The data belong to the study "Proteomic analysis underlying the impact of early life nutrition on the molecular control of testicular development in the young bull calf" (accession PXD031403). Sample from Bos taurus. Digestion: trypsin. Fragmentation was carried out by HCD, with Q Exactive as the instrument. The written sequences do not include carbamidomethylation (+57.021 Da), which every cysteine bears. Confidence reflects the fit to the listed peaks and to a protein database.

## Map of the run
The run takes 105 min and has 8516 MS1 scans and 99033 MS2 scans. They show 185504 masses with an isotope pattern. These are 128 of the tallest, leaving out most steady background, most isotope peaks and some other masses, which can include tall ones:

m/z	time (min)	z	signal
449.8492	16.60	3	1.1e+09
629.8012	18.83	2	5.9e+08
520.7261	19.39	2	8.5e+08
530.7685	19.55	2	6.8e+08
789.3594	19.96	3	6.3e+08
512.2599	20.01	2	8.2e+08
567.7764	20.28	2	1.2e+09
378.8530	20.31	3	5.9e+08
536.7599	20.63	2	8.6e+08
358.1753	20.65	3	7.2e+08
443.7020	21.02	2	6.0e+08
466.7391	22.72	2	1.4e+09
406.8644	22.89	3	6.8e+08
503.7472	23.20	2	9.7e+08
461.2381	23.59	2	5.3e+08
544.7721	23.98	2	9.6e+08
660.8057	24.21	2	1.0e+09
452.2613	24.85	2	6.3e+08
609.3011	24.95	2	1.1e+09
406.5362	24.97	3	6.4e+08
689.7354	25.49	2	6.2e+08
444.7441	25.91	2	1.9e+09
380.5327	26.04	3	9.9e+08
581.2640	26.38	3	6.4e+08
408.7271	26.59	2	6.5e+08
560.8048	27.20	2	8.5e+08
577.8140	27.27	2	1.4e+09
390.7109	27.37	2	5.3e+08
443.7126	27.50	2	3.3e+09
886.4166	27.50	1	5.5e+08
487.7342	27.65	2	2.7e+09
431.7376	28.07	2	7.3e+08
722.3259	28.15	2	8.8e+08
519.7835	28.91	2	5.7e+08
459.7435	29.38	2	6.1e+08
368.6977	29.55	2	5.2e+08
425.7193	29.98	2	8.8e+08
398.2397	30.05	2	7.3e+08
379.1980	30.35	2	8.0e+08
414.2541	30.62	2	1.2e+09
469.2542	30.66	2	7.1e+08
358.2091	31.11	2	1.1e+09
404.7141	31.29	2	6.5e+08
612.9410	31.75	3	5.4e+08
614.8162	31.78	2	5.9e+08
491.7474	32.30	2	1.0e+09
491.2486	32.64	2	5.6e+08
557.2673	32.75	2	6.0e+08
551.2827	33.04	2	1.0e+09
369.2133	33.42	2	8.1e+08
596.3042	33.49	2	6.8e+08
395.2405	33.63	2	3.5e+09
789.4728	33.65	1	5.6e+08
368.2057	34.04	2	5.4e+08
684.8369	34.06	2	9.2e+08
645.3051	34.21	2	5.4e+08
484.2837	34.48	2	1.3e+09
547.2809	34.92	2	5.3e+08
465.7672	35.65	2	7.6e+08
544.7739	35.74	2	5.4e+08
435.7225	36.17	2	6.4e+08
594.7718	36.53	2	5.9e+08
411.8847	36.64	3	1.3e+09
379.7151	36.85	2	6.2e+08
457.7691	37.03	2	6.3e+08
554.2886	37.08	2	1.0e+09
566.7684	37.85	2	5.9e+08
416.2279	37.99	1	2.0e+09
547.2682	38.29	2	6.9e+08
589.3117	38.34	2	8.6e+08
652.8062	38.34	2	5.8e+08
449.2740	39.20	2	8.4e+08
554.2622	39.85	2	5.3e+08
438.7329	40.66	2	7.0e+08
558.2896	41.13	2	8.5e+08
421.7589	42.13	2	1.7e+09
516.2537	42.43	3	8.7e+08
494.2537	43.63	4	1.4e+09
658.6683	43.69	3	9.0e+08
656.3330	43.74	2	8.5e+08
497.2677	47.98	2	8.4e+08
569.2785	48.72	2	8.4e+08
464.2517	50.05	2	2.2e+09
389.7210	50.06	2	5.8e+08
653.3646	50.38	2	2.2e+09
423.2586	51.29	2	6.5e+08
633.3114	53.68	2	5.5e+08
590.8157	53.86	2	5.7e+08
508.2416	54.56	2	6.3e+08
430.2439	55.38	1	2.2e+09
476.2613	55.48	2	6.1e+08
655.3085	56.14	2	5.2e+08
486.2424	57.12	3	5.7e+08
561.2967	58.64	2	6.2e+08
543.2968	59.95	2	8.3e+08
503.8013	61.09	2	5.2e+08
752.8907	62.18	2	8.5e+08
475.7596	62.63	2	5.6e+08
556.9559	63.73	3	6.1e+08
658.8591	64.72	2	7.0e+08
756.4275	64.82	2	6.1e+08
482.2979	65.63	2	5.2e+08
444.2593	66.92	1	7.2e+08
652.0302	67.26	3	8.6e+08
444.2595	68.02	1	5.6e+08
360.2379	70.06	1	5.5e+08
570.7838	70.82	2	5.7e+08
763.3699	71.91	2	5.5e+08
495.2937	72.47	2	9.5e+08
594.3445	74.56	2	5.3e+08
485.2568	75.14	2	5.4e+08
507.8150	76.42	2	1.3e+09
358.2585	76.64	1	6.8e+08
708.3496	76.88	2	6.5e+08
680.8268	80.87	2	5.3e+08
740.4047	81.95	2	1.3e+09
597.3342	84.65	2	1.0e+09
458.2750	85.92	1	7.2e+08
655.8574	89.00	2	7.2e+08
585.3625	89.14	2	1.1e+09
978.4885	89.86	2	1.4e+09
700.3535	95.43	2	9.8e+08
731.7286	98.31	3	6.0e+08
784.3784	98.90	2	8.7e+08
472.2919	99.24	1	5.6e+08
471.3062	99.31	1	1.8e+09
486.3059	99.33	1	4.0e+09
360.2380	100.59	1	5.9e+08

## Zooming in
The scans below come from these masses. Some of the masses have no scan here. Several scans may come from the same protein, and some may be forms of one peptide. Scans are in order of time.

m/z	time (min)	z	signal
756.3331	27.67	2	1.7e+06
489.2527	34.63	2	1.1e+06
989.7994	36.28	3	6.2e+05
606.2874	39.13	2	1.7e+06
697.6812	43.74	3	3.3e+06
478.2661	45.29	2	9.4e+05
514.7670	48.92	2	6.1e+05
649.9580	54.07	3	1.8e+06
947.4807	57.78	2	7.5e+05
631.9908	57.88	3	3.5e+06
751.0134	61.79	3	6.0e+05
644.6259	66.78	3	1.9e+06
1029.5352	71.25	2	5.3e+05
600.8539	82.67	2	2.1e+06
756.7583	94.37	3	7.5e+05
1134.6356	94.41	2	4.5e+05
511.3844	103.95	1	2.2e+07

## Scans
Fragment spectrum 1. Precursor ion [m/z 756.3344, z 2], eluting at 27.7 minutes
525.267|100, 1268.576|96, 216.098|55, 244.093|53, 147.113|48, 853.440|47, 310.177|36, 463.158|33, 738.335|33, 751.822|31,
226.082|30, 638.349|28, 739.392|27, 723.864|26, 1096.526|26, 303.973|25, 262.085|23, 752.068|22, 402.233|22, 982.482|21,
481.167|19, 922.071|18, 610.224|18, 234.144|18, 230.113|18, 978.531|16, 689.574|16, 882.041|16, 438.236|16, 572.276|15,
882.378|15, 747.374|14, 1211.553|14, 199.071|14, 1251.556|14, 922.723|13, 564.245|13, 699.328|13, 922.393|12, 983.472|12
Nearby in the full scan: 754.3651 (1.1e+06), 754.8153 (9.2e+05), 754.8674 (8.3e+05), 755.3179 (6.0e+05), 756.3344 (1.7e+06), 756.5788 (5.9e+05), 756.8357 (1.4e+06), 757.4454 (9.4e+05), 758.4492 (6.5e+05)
Assignments: 147.113 [y1], 216.098 [a2], 226.082 [b2-H2O], 244.093 [b2], 310.177 [y2], 438.236 [y3], 525.267 [y4], 638.349 [y5], 739.392 [y6], 853.440 [y7], 982.482 [y8], 1096.526 [y9], 1211.553 [y10], 1251.556 [y11-NH3], 1268.576 [y11]
Proposed peptide: NEGDNENTISQYK
Probability correct: 0.99
From: Small ribosomal subunit protein mS35 (MRPS35, Q2YDF6)

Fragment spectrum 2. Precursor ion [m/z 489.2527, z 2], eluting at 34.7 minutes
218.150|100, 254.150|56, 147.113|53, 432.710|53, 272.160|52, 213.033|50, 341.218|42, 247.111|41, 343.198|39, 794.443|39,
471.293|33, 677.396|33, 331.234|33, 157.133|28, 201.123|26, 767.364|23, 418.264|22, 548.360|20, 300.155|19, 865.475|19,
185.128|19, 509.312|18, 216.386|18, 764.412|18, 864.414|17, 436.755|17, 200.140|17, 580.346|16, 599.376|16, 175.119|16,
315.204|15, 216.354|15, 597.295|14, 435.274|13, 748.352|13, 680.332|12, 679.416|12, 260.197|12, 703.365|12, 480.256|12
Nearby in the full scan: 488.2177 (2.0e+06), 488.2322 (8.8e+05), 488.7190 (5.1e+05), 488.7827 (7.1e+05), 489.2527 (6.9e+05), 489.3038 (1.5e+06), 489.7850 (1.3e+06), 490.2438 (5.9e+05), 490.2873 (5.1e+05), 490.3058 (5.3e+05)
Assignments: 147.113 [y1], 432.710 [y8²⁺], 680.332 [y6], 703.365 [y7-CH4SO], 767.364 [y7], 864.414 [y8]
Proposed peptide: IPSLADSM[Oxidation]K
Probability correct: 0.99
From: Complement C3 (LOC528040, E1B805)
Likely co-fragmented peptide: LADVAPAPPK, 2+, precursor 489.79. Ions: 185.128 [b2], 300.155 [b3], 341.218 [y3], 509.312 [y5], 580.346 [y6], 679.416 [y7], 794.443 [y8], 865.475 [y9]

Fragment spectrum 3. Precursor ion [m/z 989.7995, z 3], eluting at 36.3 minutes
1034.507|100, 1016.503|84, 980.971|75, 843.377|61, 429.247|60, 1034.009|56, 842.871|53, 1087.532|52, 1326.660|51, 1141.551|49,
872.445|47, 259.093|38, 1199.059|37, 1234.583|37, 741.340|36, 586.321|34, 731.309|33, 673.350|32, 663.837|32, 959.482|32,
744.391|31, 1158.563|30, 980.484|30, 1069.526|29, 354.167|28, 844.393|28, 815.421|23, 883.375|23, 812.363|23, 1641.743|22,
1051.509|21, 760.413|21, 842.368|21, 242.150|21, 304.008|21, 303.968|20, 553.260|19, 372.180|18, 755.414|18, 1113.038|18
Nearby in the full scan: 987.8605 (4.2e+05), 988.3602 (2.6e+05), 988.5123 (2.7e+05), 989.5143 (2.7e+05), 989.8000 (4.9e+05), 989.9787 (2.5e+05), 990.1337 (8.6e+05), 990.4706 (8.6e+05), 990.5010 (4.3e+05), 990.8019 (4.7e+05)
Assignments: 242.150 [LQ internal], 259.093 [b2], 354.167 [b3-H2O], 372.180 [b3], 553.260 [b5-H2O], 586.321 [y6], 663.837 [y16²⁺], 673.350 [y7], 744.391 [y8], 812.363 [b16-H2O²⁺], 815.421 [y9], 872.445 [y10], 883.375 [b9-H2O], 959.482 [y11], 1016.503 [y12], 1034.009 [y23²⁺], 1034.507 [y23²⁺ iso1], 1069.526 [y24²⁺], 1087.532 [y13], 1113.038 [y25²⁺], 1141.551 [y26²⁺], 1158.563 [y14], 1199.059 [y27²⁺], 1234.583 [y28²⁺], 1326.660 [y16], 1641.743 [b16]
Proposed peptide: EELQAN[Deamidated]GSAPAADKEEPAAAGSGAASPAAAEK
Probability correct: 0.99
From: Myristoylated alanine-rich C-kinase substrate (MARCKS, P12624)

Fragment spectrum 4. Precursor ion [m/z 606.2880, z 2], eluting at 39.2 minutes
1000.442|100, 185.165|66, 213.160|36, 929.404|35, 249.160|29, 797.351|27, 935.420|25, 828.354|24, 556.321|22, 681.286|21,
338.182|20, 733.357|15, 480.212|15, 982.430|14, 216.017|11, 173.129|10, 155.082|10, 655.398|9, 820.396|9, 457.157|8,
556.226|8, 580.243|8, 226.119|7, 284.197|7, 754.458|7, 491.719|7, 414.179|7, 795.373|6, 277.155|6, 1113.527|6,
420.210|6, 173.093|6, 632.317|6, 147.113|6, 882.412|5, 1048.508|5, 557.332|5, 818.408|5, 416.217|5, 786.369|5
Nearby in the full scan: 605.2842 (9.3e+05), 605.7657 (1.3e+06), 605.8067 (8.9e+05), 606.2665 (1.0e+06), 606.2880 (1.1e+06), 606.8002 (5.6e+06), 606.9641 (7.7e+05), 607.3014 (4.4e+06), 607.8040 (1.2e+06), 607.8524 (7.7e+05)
Assignments: 147.113 [y1], 249.160 [a2], 277.155 [b2], 632.317 [y5], 733.357 [y6], 820.396 [y7], 935.420 [y8], 1048.508 [y9]
Proposed peptide: YLDSTGQWNK
Probability correct: 0.99
From: Complement C3 (LOC528040, E1B805)
Likely co-fragmented peptide: VIATFTCSGEK, 2+, precursor 606.80. Ions: 213.160 [b2], 284.197 [b3], 420.210 [y4], 580.243 [y5], 681.286 [y6], 828.354 [y7], 929.404 [y8], 1000.442 [y9], 1113.527 [y10]

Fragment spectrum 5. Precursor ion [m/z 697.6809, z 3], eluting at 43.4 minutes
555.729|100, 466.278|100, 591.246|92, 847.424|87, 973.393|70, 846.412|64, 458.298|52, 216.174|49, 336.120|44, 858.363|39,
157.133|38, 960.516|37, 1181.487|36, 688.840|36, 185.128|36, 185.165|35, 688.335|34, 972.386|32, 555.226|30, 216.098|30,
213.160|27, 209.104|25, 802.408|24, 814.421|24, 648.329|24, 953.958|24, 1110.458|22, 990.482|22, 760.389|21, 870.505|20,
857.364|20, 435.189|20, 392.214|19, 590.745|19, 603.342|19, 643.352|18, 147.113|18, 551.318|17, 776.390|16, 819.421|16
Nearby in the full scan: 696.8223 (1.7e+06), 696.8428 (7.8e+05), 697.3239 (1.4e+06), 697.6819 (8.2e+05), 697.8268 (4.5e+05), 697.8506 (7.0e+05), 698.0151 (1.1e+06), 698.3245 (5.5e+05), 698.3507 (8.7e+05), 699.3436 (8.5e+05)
Assignments: 157.133 [a2], 185.128 [b2], 466.278 [y4], 603.342 [y5], 643.352 [y12²⁺], 760.389 [y14²⁺], 846.412 [y16²⁺], 953.958 [y18²⁺]
Proposed peptide: LASQGDSM[Oxidation]SSQLGPIHPPPR
Probability correct: 0.90
From: Far upstream element-binding protein 2 (KHSRP, A0A3Q1NE05)
Likely co-fragmented peptide: GYDVIAQAQSGTGK, 2+, precursor 697.85. Ions: 147.113 [y1], 336.120 [b3], 435.189 [b4], 648.329 [y7], 776.390 [y8], 847.424 [y9], 960.516 [y10]

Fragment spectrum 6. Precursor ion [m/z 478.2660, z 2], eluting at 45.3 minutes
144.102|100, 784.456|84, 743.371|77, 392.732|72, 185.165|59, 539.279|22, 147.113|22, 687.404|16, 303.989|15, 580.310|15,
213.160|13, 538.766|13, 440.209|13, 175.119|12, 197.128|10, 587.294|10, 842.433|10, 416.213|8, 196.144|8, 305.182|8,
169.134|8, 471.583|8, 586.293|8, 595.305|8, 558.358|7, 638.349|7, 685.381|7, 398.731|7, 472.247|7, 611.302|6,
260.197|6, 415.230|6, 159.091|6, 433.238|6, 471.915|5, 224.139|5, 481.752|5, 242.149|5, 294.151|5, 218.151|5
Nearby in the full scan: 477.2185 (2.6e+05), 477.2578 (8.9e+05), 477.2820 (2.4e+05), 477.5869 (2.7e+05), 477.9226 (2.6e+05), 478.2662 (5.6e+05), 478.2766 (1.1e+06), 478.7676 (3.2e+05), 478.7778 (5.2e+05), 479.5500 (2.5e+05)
Assignments: 147.113 [y1], 185.165 [a2], 213.160 [b2], 305.182 [y3], 415.230 [y4-H2O], 416.213 [y4-NH3], 433.238 [y4], 580.310 [y5], 743.371 [y6], 842.433 [y7]
Proposed peptide: LVYFQGTK
Probability correct: 0.99
From: dipeptidyl-peptidase IV (DPP9, A0AAA9TPR5)

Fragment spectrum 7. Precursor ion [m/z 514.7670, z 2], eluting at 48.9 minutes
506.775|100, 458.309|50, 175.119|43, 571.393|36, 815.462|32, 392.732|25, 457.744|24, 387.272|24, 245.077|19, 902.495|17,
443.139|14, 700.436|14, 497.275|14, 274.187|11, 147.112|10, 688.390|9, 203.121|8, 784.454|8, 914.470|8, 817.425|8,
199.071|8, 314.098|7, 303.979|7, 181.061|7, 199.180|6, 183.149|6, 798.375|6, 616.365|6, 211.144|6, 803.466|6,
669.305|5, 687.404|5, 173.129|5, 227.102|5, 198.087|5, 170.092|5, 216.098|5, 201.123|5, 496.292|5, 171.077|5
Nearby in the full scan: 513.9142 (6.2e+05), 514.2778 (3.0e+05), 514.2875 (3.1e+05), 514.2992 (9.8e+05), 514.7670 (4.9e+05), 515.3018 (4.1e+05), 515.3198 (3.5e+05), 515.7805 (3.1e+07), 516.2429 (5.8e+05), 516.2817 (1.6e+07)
Assignments: 147.112 [y1], 245.077 [b2], 392.732 [y7²⁺], 616.365 [y5], 687.404 [y6], 784.454 [y7]
Proposed peptide: EDPADILQK
Probability correct: 0.90
From: Elongator complex protein 4 (ELP4, Q2TBH6)

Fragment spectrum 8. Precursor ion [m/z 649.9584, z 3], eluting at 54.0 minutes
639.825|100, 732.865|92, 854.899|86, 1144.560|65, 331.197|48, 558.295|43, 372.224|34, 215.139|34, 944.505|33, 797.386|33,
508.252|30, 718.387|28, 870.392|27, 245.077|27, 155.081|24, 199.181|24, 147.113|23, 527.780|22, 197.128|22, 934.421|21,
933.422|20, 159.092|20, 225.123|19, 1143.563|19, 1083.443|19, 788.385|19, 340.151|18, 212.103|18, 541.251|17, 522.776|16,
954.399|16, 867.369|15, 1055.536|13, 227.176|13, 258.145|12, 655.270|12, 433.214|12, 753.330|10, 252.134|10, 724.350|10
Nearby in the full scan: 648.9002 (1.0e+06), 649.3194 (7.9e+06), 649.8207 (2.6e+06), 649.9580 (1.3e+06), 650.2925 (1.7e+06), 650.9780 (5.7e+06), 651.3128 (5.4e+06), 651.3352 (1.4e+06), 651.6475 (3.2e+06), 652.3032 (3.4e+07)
Assignments: 147.113 [y1], 331.197 [y3], 433.214 [b8²⁺], 508.252 [b5], 541.251 [b10²⁺], 718.387 [b7], 753.330 [y6], 867.369 [y7], 954.399 [y8], 1083.443 [y9]
Proposed peptide: EAHGLPIM[Oxidation]ESNCFDPSK
Probability correct: 0.99
From: NADH dehydrogenase [ubiquinone] 1 beta subcomplex subunit 11, mitochondrial (NDUFB11, Q8HXG5)

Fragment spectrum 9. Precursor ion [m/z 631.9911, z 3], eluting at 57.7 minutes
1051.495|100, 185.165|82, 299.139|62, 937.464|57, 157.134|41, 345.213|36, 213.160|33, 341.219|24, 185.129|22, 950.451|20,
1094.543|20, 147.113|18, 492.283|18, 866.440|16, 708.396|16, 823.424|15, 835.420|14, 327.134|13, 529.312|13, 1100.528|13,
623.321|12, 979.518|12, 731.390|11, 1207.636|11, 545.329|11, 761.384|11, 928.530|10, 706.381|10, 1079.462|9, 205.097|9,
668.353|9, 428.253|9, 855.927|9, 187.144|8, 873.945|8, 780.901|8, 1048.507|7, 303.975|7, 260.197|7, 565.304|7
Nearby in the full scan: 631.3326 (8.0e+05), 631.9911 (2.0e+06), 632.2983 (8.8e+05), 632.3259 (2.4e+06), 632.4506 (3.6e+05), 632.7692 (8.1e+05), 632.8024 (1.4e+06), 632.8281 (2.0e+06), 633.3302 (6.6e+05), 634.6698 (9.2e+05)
Assignments: 147.113 [y1], 157.134 [a2], 185.129 [b2], 341.219 [y3], 428.253 [y4], 565.304 [y5], 668.353 [y13²⁺], 761.384 [y15²⁺], 866.440 [y8], 979.518 [y9], 1094.543 [y10], 1207.636 [y11]
Proposed peptide: ALTSGEGALDLSDVHSPPK
Probability correct: 0.99
From: Centrosomal protein 43 (CEP43, Q2YDD1)
Likely co-fragmented peptide: YYNDYGDIIK, 2+, precursor 632.30. Ions: 260.197 [y2], 327.134 [b2], 545.329 [y5], 708.396 [y6], 823.424 [y7], 937.464 [y8], 1100.528 [y9]

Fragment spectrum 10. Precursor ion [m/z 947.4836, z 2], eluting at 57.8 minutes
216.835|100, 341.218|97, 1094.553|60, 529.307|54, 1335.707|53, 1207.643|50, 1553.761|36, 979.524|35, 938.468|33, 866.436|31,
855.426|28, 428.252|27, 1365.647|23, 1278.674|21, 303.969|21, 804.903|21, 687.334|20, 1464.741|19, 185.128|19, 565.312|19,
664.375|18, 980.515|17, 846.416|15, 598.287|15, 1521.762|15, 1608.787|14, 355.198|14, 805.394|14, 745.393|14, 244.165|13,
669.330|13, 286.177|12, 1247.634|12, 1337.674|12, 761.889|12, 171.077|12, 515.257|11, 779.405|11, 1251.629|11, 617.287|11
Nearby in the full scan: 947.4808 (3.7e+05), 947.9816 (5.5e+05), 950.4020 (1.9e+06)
Same neutral mass as scan 9, at another charge and at about the same time. Shared peaks include scan 9's b2, y3, y4, y5, y8, y9, y10 and y11.
Assignments: 185.128 [b2], 244.165 [y2], 286.177 [b3], 341.218 [y3], 355.198 [b4-H2O], 428.252 [y4], 565.312 [y5], 598.287 [b7-H2O], 664.375 [y6], 669.330 [b8-H2O], 687.334 [b8], 779.405 [y7], 804.903 [y16²⁺], 846.416 [y17-H2O²⁺], 855.426 [y17²⁺], 866.436 [y8], 938.468 [p-H2O²⁺], 979.524 [y9], 1094.553 [y10], 1207.643 [y11], 1278.674 [y12], 1335.707 [y13], 1464.741 [y14], 1521.762 [y15], 1553.761 [b16], 1608.787 [y16]
Proposed peptide: ALTSGEGALDLSDVHSPPK
Probability correct: 0.99
From: Centrosomal protein 43 (CEP43, Q2YDD1)

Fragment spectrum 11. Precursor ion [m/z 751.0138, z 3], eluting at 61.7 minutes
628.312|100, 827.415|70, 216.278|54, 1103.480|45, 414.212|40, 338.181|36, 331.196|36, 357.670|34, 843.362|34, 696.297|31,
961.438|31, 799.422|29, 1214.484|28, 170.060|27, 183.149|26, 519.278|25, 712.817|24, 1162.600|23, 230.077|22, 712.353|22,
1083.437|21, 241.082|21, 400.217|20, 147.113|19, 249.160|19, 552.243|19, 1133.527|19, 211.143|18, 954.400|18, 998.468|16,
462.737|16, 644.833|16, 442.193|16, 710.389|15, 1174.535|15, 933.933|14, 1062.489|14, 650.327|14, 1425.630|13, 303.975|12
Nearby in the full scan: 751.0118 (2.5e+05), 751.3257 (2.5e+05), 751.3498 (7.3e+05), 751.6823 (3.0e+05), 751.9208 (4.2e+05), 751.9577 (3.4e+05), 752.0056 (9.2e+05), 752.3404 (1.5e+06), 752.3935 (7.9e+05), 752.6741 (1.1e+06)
Relative to scan 8, the neutral mass is about 303.17 Da heavier. The peaks in common include that scan's y1, y3, y8 and y9.
Assignments: 147.113 [y1], 331.196 [y3], 357.670 [b6²⁺], 414.212 [b7²⁺], 462.737 [b8²⁺], 519.278 [b9²⁺], 712.817 [y12²⁺], 799.422 [a7], 827.415 [b7], 954.400 [y8], 1083.437 [y9], 1214.484 [y10]
Proposed peptide: YREAHGLPIMESNCFDPSK
Probability correct: 0.90
From: NADH dehydrogenase [ubiquinone] 1 beta subcomplex subunit 11, mitochondrial (NDUFB11, Q8HXG5)

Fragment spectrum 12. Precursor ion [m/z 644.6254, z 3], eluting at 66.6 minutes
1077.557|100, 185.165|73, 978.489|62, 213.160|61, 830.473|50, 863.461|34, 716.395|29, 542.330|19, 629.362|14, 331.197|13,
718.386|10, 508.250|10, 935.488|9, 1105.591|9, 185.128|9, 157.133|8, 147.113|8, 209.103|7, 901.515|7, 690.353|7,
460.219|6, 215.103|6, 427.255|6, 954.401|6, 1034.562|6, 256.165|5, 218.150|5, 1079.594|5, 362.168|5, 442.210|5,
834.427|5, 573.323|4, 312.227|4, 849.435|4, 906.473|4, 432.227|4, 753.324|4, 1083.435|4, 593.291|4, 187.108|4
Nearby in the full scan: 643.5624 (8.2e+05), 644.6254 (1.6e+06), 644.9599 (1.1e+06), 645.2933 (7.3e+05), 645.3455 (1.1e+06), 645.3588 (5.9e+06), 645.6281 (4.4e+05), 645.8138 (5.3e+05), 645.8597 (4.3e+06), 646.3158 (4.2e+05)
Relative to scan 8, this peptide measures about 16.00 Da lighter. Shared peaks include scan 8's b5, b7, y1, y3, y6, y8 and y9.
Assignments: 147.113 [y1], 215.103 [y4-NH3²⁺], 331.197 [y3], 508.250 [b5], 593.291 [y5], 718.386 [b7], 753.324 [y6], 849.435 [b8], 954.401 [y8], 1083.435 [y9]
Proposed peptide: EAHGLPIMESNCFDPSK
Probability correct: 0.99
From: NADH dehydrogenase [ubiquinone] 1 beta subcomplex subunit 11, mitochondrial (NDUFB11, Q8HXG5)
Likely co-fragmented peptide: VIVDFSSPNIAK, 2+, precursor 645.36. Ions: 213.160 [b2], 218.150 [y2], 312.227 [b3], 427.255 [b4], 542.330 [y5], 629.362 [y6], 716.395 [y7], 863.461 [y8], 978.489 [y9], 1077.557 [y10]

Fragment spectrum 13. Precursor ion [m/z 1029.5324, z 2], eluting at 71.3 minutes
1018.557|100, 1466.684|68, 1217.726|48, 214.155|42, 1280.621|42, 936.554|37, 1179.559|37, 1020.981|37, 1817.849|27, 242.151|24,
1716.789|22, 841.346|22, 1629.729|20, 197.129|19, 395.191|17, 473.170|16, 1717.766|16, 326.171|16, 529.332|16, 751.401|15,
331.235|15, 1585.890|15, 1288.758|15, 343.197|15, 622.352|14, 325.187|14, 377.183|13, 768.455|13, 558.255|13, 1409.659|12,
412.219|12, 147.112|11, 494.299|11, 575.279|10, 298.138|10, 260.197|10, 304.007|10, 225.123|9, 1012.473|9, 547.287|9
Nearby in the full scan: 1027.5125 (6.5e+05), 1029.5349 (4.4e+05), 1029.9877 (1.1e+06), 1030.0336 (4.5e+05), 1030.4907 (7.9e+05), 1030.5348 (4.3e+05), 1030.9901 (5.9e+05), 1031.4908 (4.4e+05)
Assignments: 147.112 [y1], 298.138 [EPA internal], 473.170 [b4], 529.332 [y5], 768.455 [y8], 841.346 [b8], 936.554 [y10], 1217.726 [y13], 1288.758 [y14], 1585.890 [y17]
Proposed peptide: MPDEPAEAPALPAPAAPVVSK
Probability correct: 0.90
From: Bromodomain-containing protein 2 (BRD3, F1MMU3)

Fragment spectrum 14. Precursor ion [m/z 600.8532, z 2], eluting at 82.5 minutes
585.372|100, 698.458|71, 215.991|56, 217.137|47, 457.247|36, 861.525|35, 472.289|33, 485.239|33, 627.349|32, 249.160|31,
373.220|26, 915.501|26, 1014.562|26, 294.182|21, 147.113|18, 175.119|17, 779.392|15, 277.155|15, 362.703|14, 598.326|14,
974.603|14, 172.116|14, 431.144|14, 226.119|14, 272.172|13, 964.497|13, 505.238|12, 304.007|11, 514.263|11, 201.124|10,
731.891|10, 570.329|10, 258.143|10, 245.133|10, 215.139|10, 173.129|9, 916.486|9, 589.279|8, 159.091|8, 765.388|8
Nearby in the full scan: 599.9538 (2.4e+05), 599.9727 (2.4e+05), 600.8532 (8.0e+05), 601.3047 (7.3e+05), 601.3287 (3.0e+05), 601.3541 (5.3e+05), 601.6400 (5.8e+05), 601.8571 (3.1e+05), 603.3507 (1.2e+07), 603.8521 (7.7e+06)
Assignments: 173.129 [VT-CO internal], 175.119 [y1], 201.124 [VT internal], 249.160 [LY-CO internal], 272.172 [y2], 277.155 [LY internal], 373.220 [y3], 472.289 [y4], 485.239 [b4-H2O], 585.372 [y5], 598.326 [b5-H2O], 698.458 [y6], 861.525 [y7], 974.603 [y8]
Proposed peptide: EPLYILVTPR
Probability correct: 0.99
From: Complement C3 (LOC528040, E1B805)

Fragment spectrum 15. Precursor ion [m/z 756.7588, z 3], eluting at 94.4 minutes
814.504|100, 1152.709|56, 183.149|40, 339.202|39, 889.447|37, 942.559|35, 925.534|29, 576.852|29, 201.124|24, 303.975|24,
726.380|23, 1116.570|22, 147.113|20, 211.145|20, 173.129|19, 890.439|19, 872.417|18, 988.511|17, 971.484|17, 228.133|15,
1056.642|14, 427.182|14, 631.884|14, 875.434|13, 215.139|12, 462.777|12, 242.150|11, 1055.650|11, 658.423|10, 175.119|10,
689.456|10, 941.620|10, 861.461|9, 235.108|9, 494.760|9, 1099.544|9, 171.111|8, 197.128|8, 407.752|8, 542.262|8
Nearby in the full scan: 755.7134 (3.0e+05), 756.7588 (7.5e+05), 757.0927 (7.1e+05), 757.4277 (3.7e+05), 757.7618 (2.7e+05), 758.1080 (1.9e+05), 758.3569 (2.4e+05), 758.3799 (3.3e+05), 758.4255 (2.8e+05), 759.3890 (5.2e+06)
Assignments: 147.113 [y1], 171.111 [b2], 173.129 [SL-CO internal], 183.149 [PI-CO internal], 201.124 [SL internal], 211.145 [PI internal], 228.133 [VQ internal], 235.108 [AY internal], 242.150 [LQ internal], 339.202 [QPI internal], 407.752 [y8²⁺], 462.777 [y9-H2O²⁺], 576.852 [y11²⁺], 631.884 [y12-H2O²⁺], 726.380 [b7], 814.504 [y8], 872.417 [b8-NH3], 889.447 [b8], 925.534 [y9-NH3], 942.559 [y9], 971.484 [b9-NH3], 988.511 [b9], 1055.650 [y10], 1099.544 [b10-NH3], 1116.570 [b10], 1152.709 [y11]
Proposed peptide: IGLQNEAYVQPIQPSSLVALK
Probability correct: 0.90
From: Complement C3 (LOC528040, E1B805)

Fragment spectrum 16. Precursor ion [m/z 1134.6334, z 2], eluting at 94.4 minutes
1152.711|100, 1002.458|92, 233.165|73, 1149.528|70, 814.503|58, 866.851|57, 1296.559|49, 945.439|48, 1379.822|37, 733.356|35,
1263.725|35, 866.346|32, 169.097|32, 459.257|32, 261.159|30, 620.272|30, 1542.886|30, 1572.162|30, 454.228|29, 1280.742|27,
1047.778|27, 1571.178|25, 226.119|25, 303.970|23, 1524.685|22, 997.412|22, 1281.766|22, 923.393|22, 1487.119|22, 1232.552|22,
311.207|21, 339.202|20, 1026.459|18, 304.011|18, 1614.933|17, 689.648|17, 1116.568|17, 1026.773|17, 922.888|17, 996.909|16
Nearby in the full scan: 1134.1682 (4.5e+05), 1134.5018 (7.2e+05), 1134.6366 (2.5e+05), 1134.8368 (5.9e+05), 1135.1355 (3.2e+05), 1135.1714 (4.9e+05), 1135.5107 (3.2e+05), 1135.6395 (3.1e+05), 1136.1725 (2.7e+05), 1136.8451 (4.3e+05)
Assignments: 339.202 [QPI internal], 814.503 [y8], 1116.568 [b10], 1263.725 [y12-NH3], 1379.822 [y13], 1542.886 [y14]
Proposed peptide: IGLQNEAYVQPIQPSSLVALK
Probability correct: 0.90
From: Complement C3 (LOC528040, E1B805)

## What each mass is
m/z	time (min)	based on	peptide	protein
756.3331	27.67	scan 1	NEGDNENTISQYK	MRPS35
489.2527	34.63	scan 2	IPSLADSM[Oxidation]K	Complement C3 (E1B805)
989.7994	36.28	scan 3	EELQAN[Deamidated]GSAPAADKEEPAAAGSGAASPAAAEK	MARCKS
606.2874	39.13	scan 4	YLDSTGQWNK	Complement C3 (E1B805)
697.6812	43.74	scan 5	LASQGDSM[Oxidation]SSQLGPIHPPPR	KHSRP
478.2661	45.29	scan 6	LVYFQGTK	DPP9
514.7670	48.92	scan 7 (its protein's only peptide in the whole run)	EDPADILQK	ELP4 (rests on one peptide)
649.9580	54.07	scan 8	EAHGLPIM[Oxidation]ESNCFDPSK	NDUFB11
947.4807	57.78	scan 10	ALTSGEGALDLSDVHSPPK	CEP43
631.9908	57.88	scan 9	ALTSGEGALDLSDVHSPPK	CEP43
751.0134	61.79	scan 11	YREAHGLPIMESNCFDPSK	NDUFB11
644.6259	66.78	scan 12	EAHGLPIMESNCFDPSK	NDUFB11
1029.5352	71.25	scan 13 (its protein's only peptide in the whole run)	MPDEPAEAPALPAPAAPVVSK	BRD3 (rests on one peptide)
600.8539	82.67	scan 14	EPLYILVTPR	Complement C3 (E1B805)
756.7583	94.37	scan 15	IGLQNEAYVQPIQPSSLVALK	Complement C3 (E1B805)
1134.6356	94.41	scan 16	IGLQNEAYVQPIQPSSLVALK	Complement C3 (E1B805)
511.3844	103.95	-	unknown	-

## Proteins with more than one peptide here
- Scans 2, 4, 14, 15 and 16: 4 peptides of Complement C3 (LOC528040, E1B805). These scans cover residues 22-31, 563-583, 1022-1031 and 1159-1167 of its 1662 residues.
- Scans 8, 11 and 12: 2 peptides of NADH dehydrogenase [ubiquinone] 1 beta subcomplex subunit 11, mitochondrial (NDUFB11, Q8HXG5). These scans cover residues 128-146 of its 154 residues.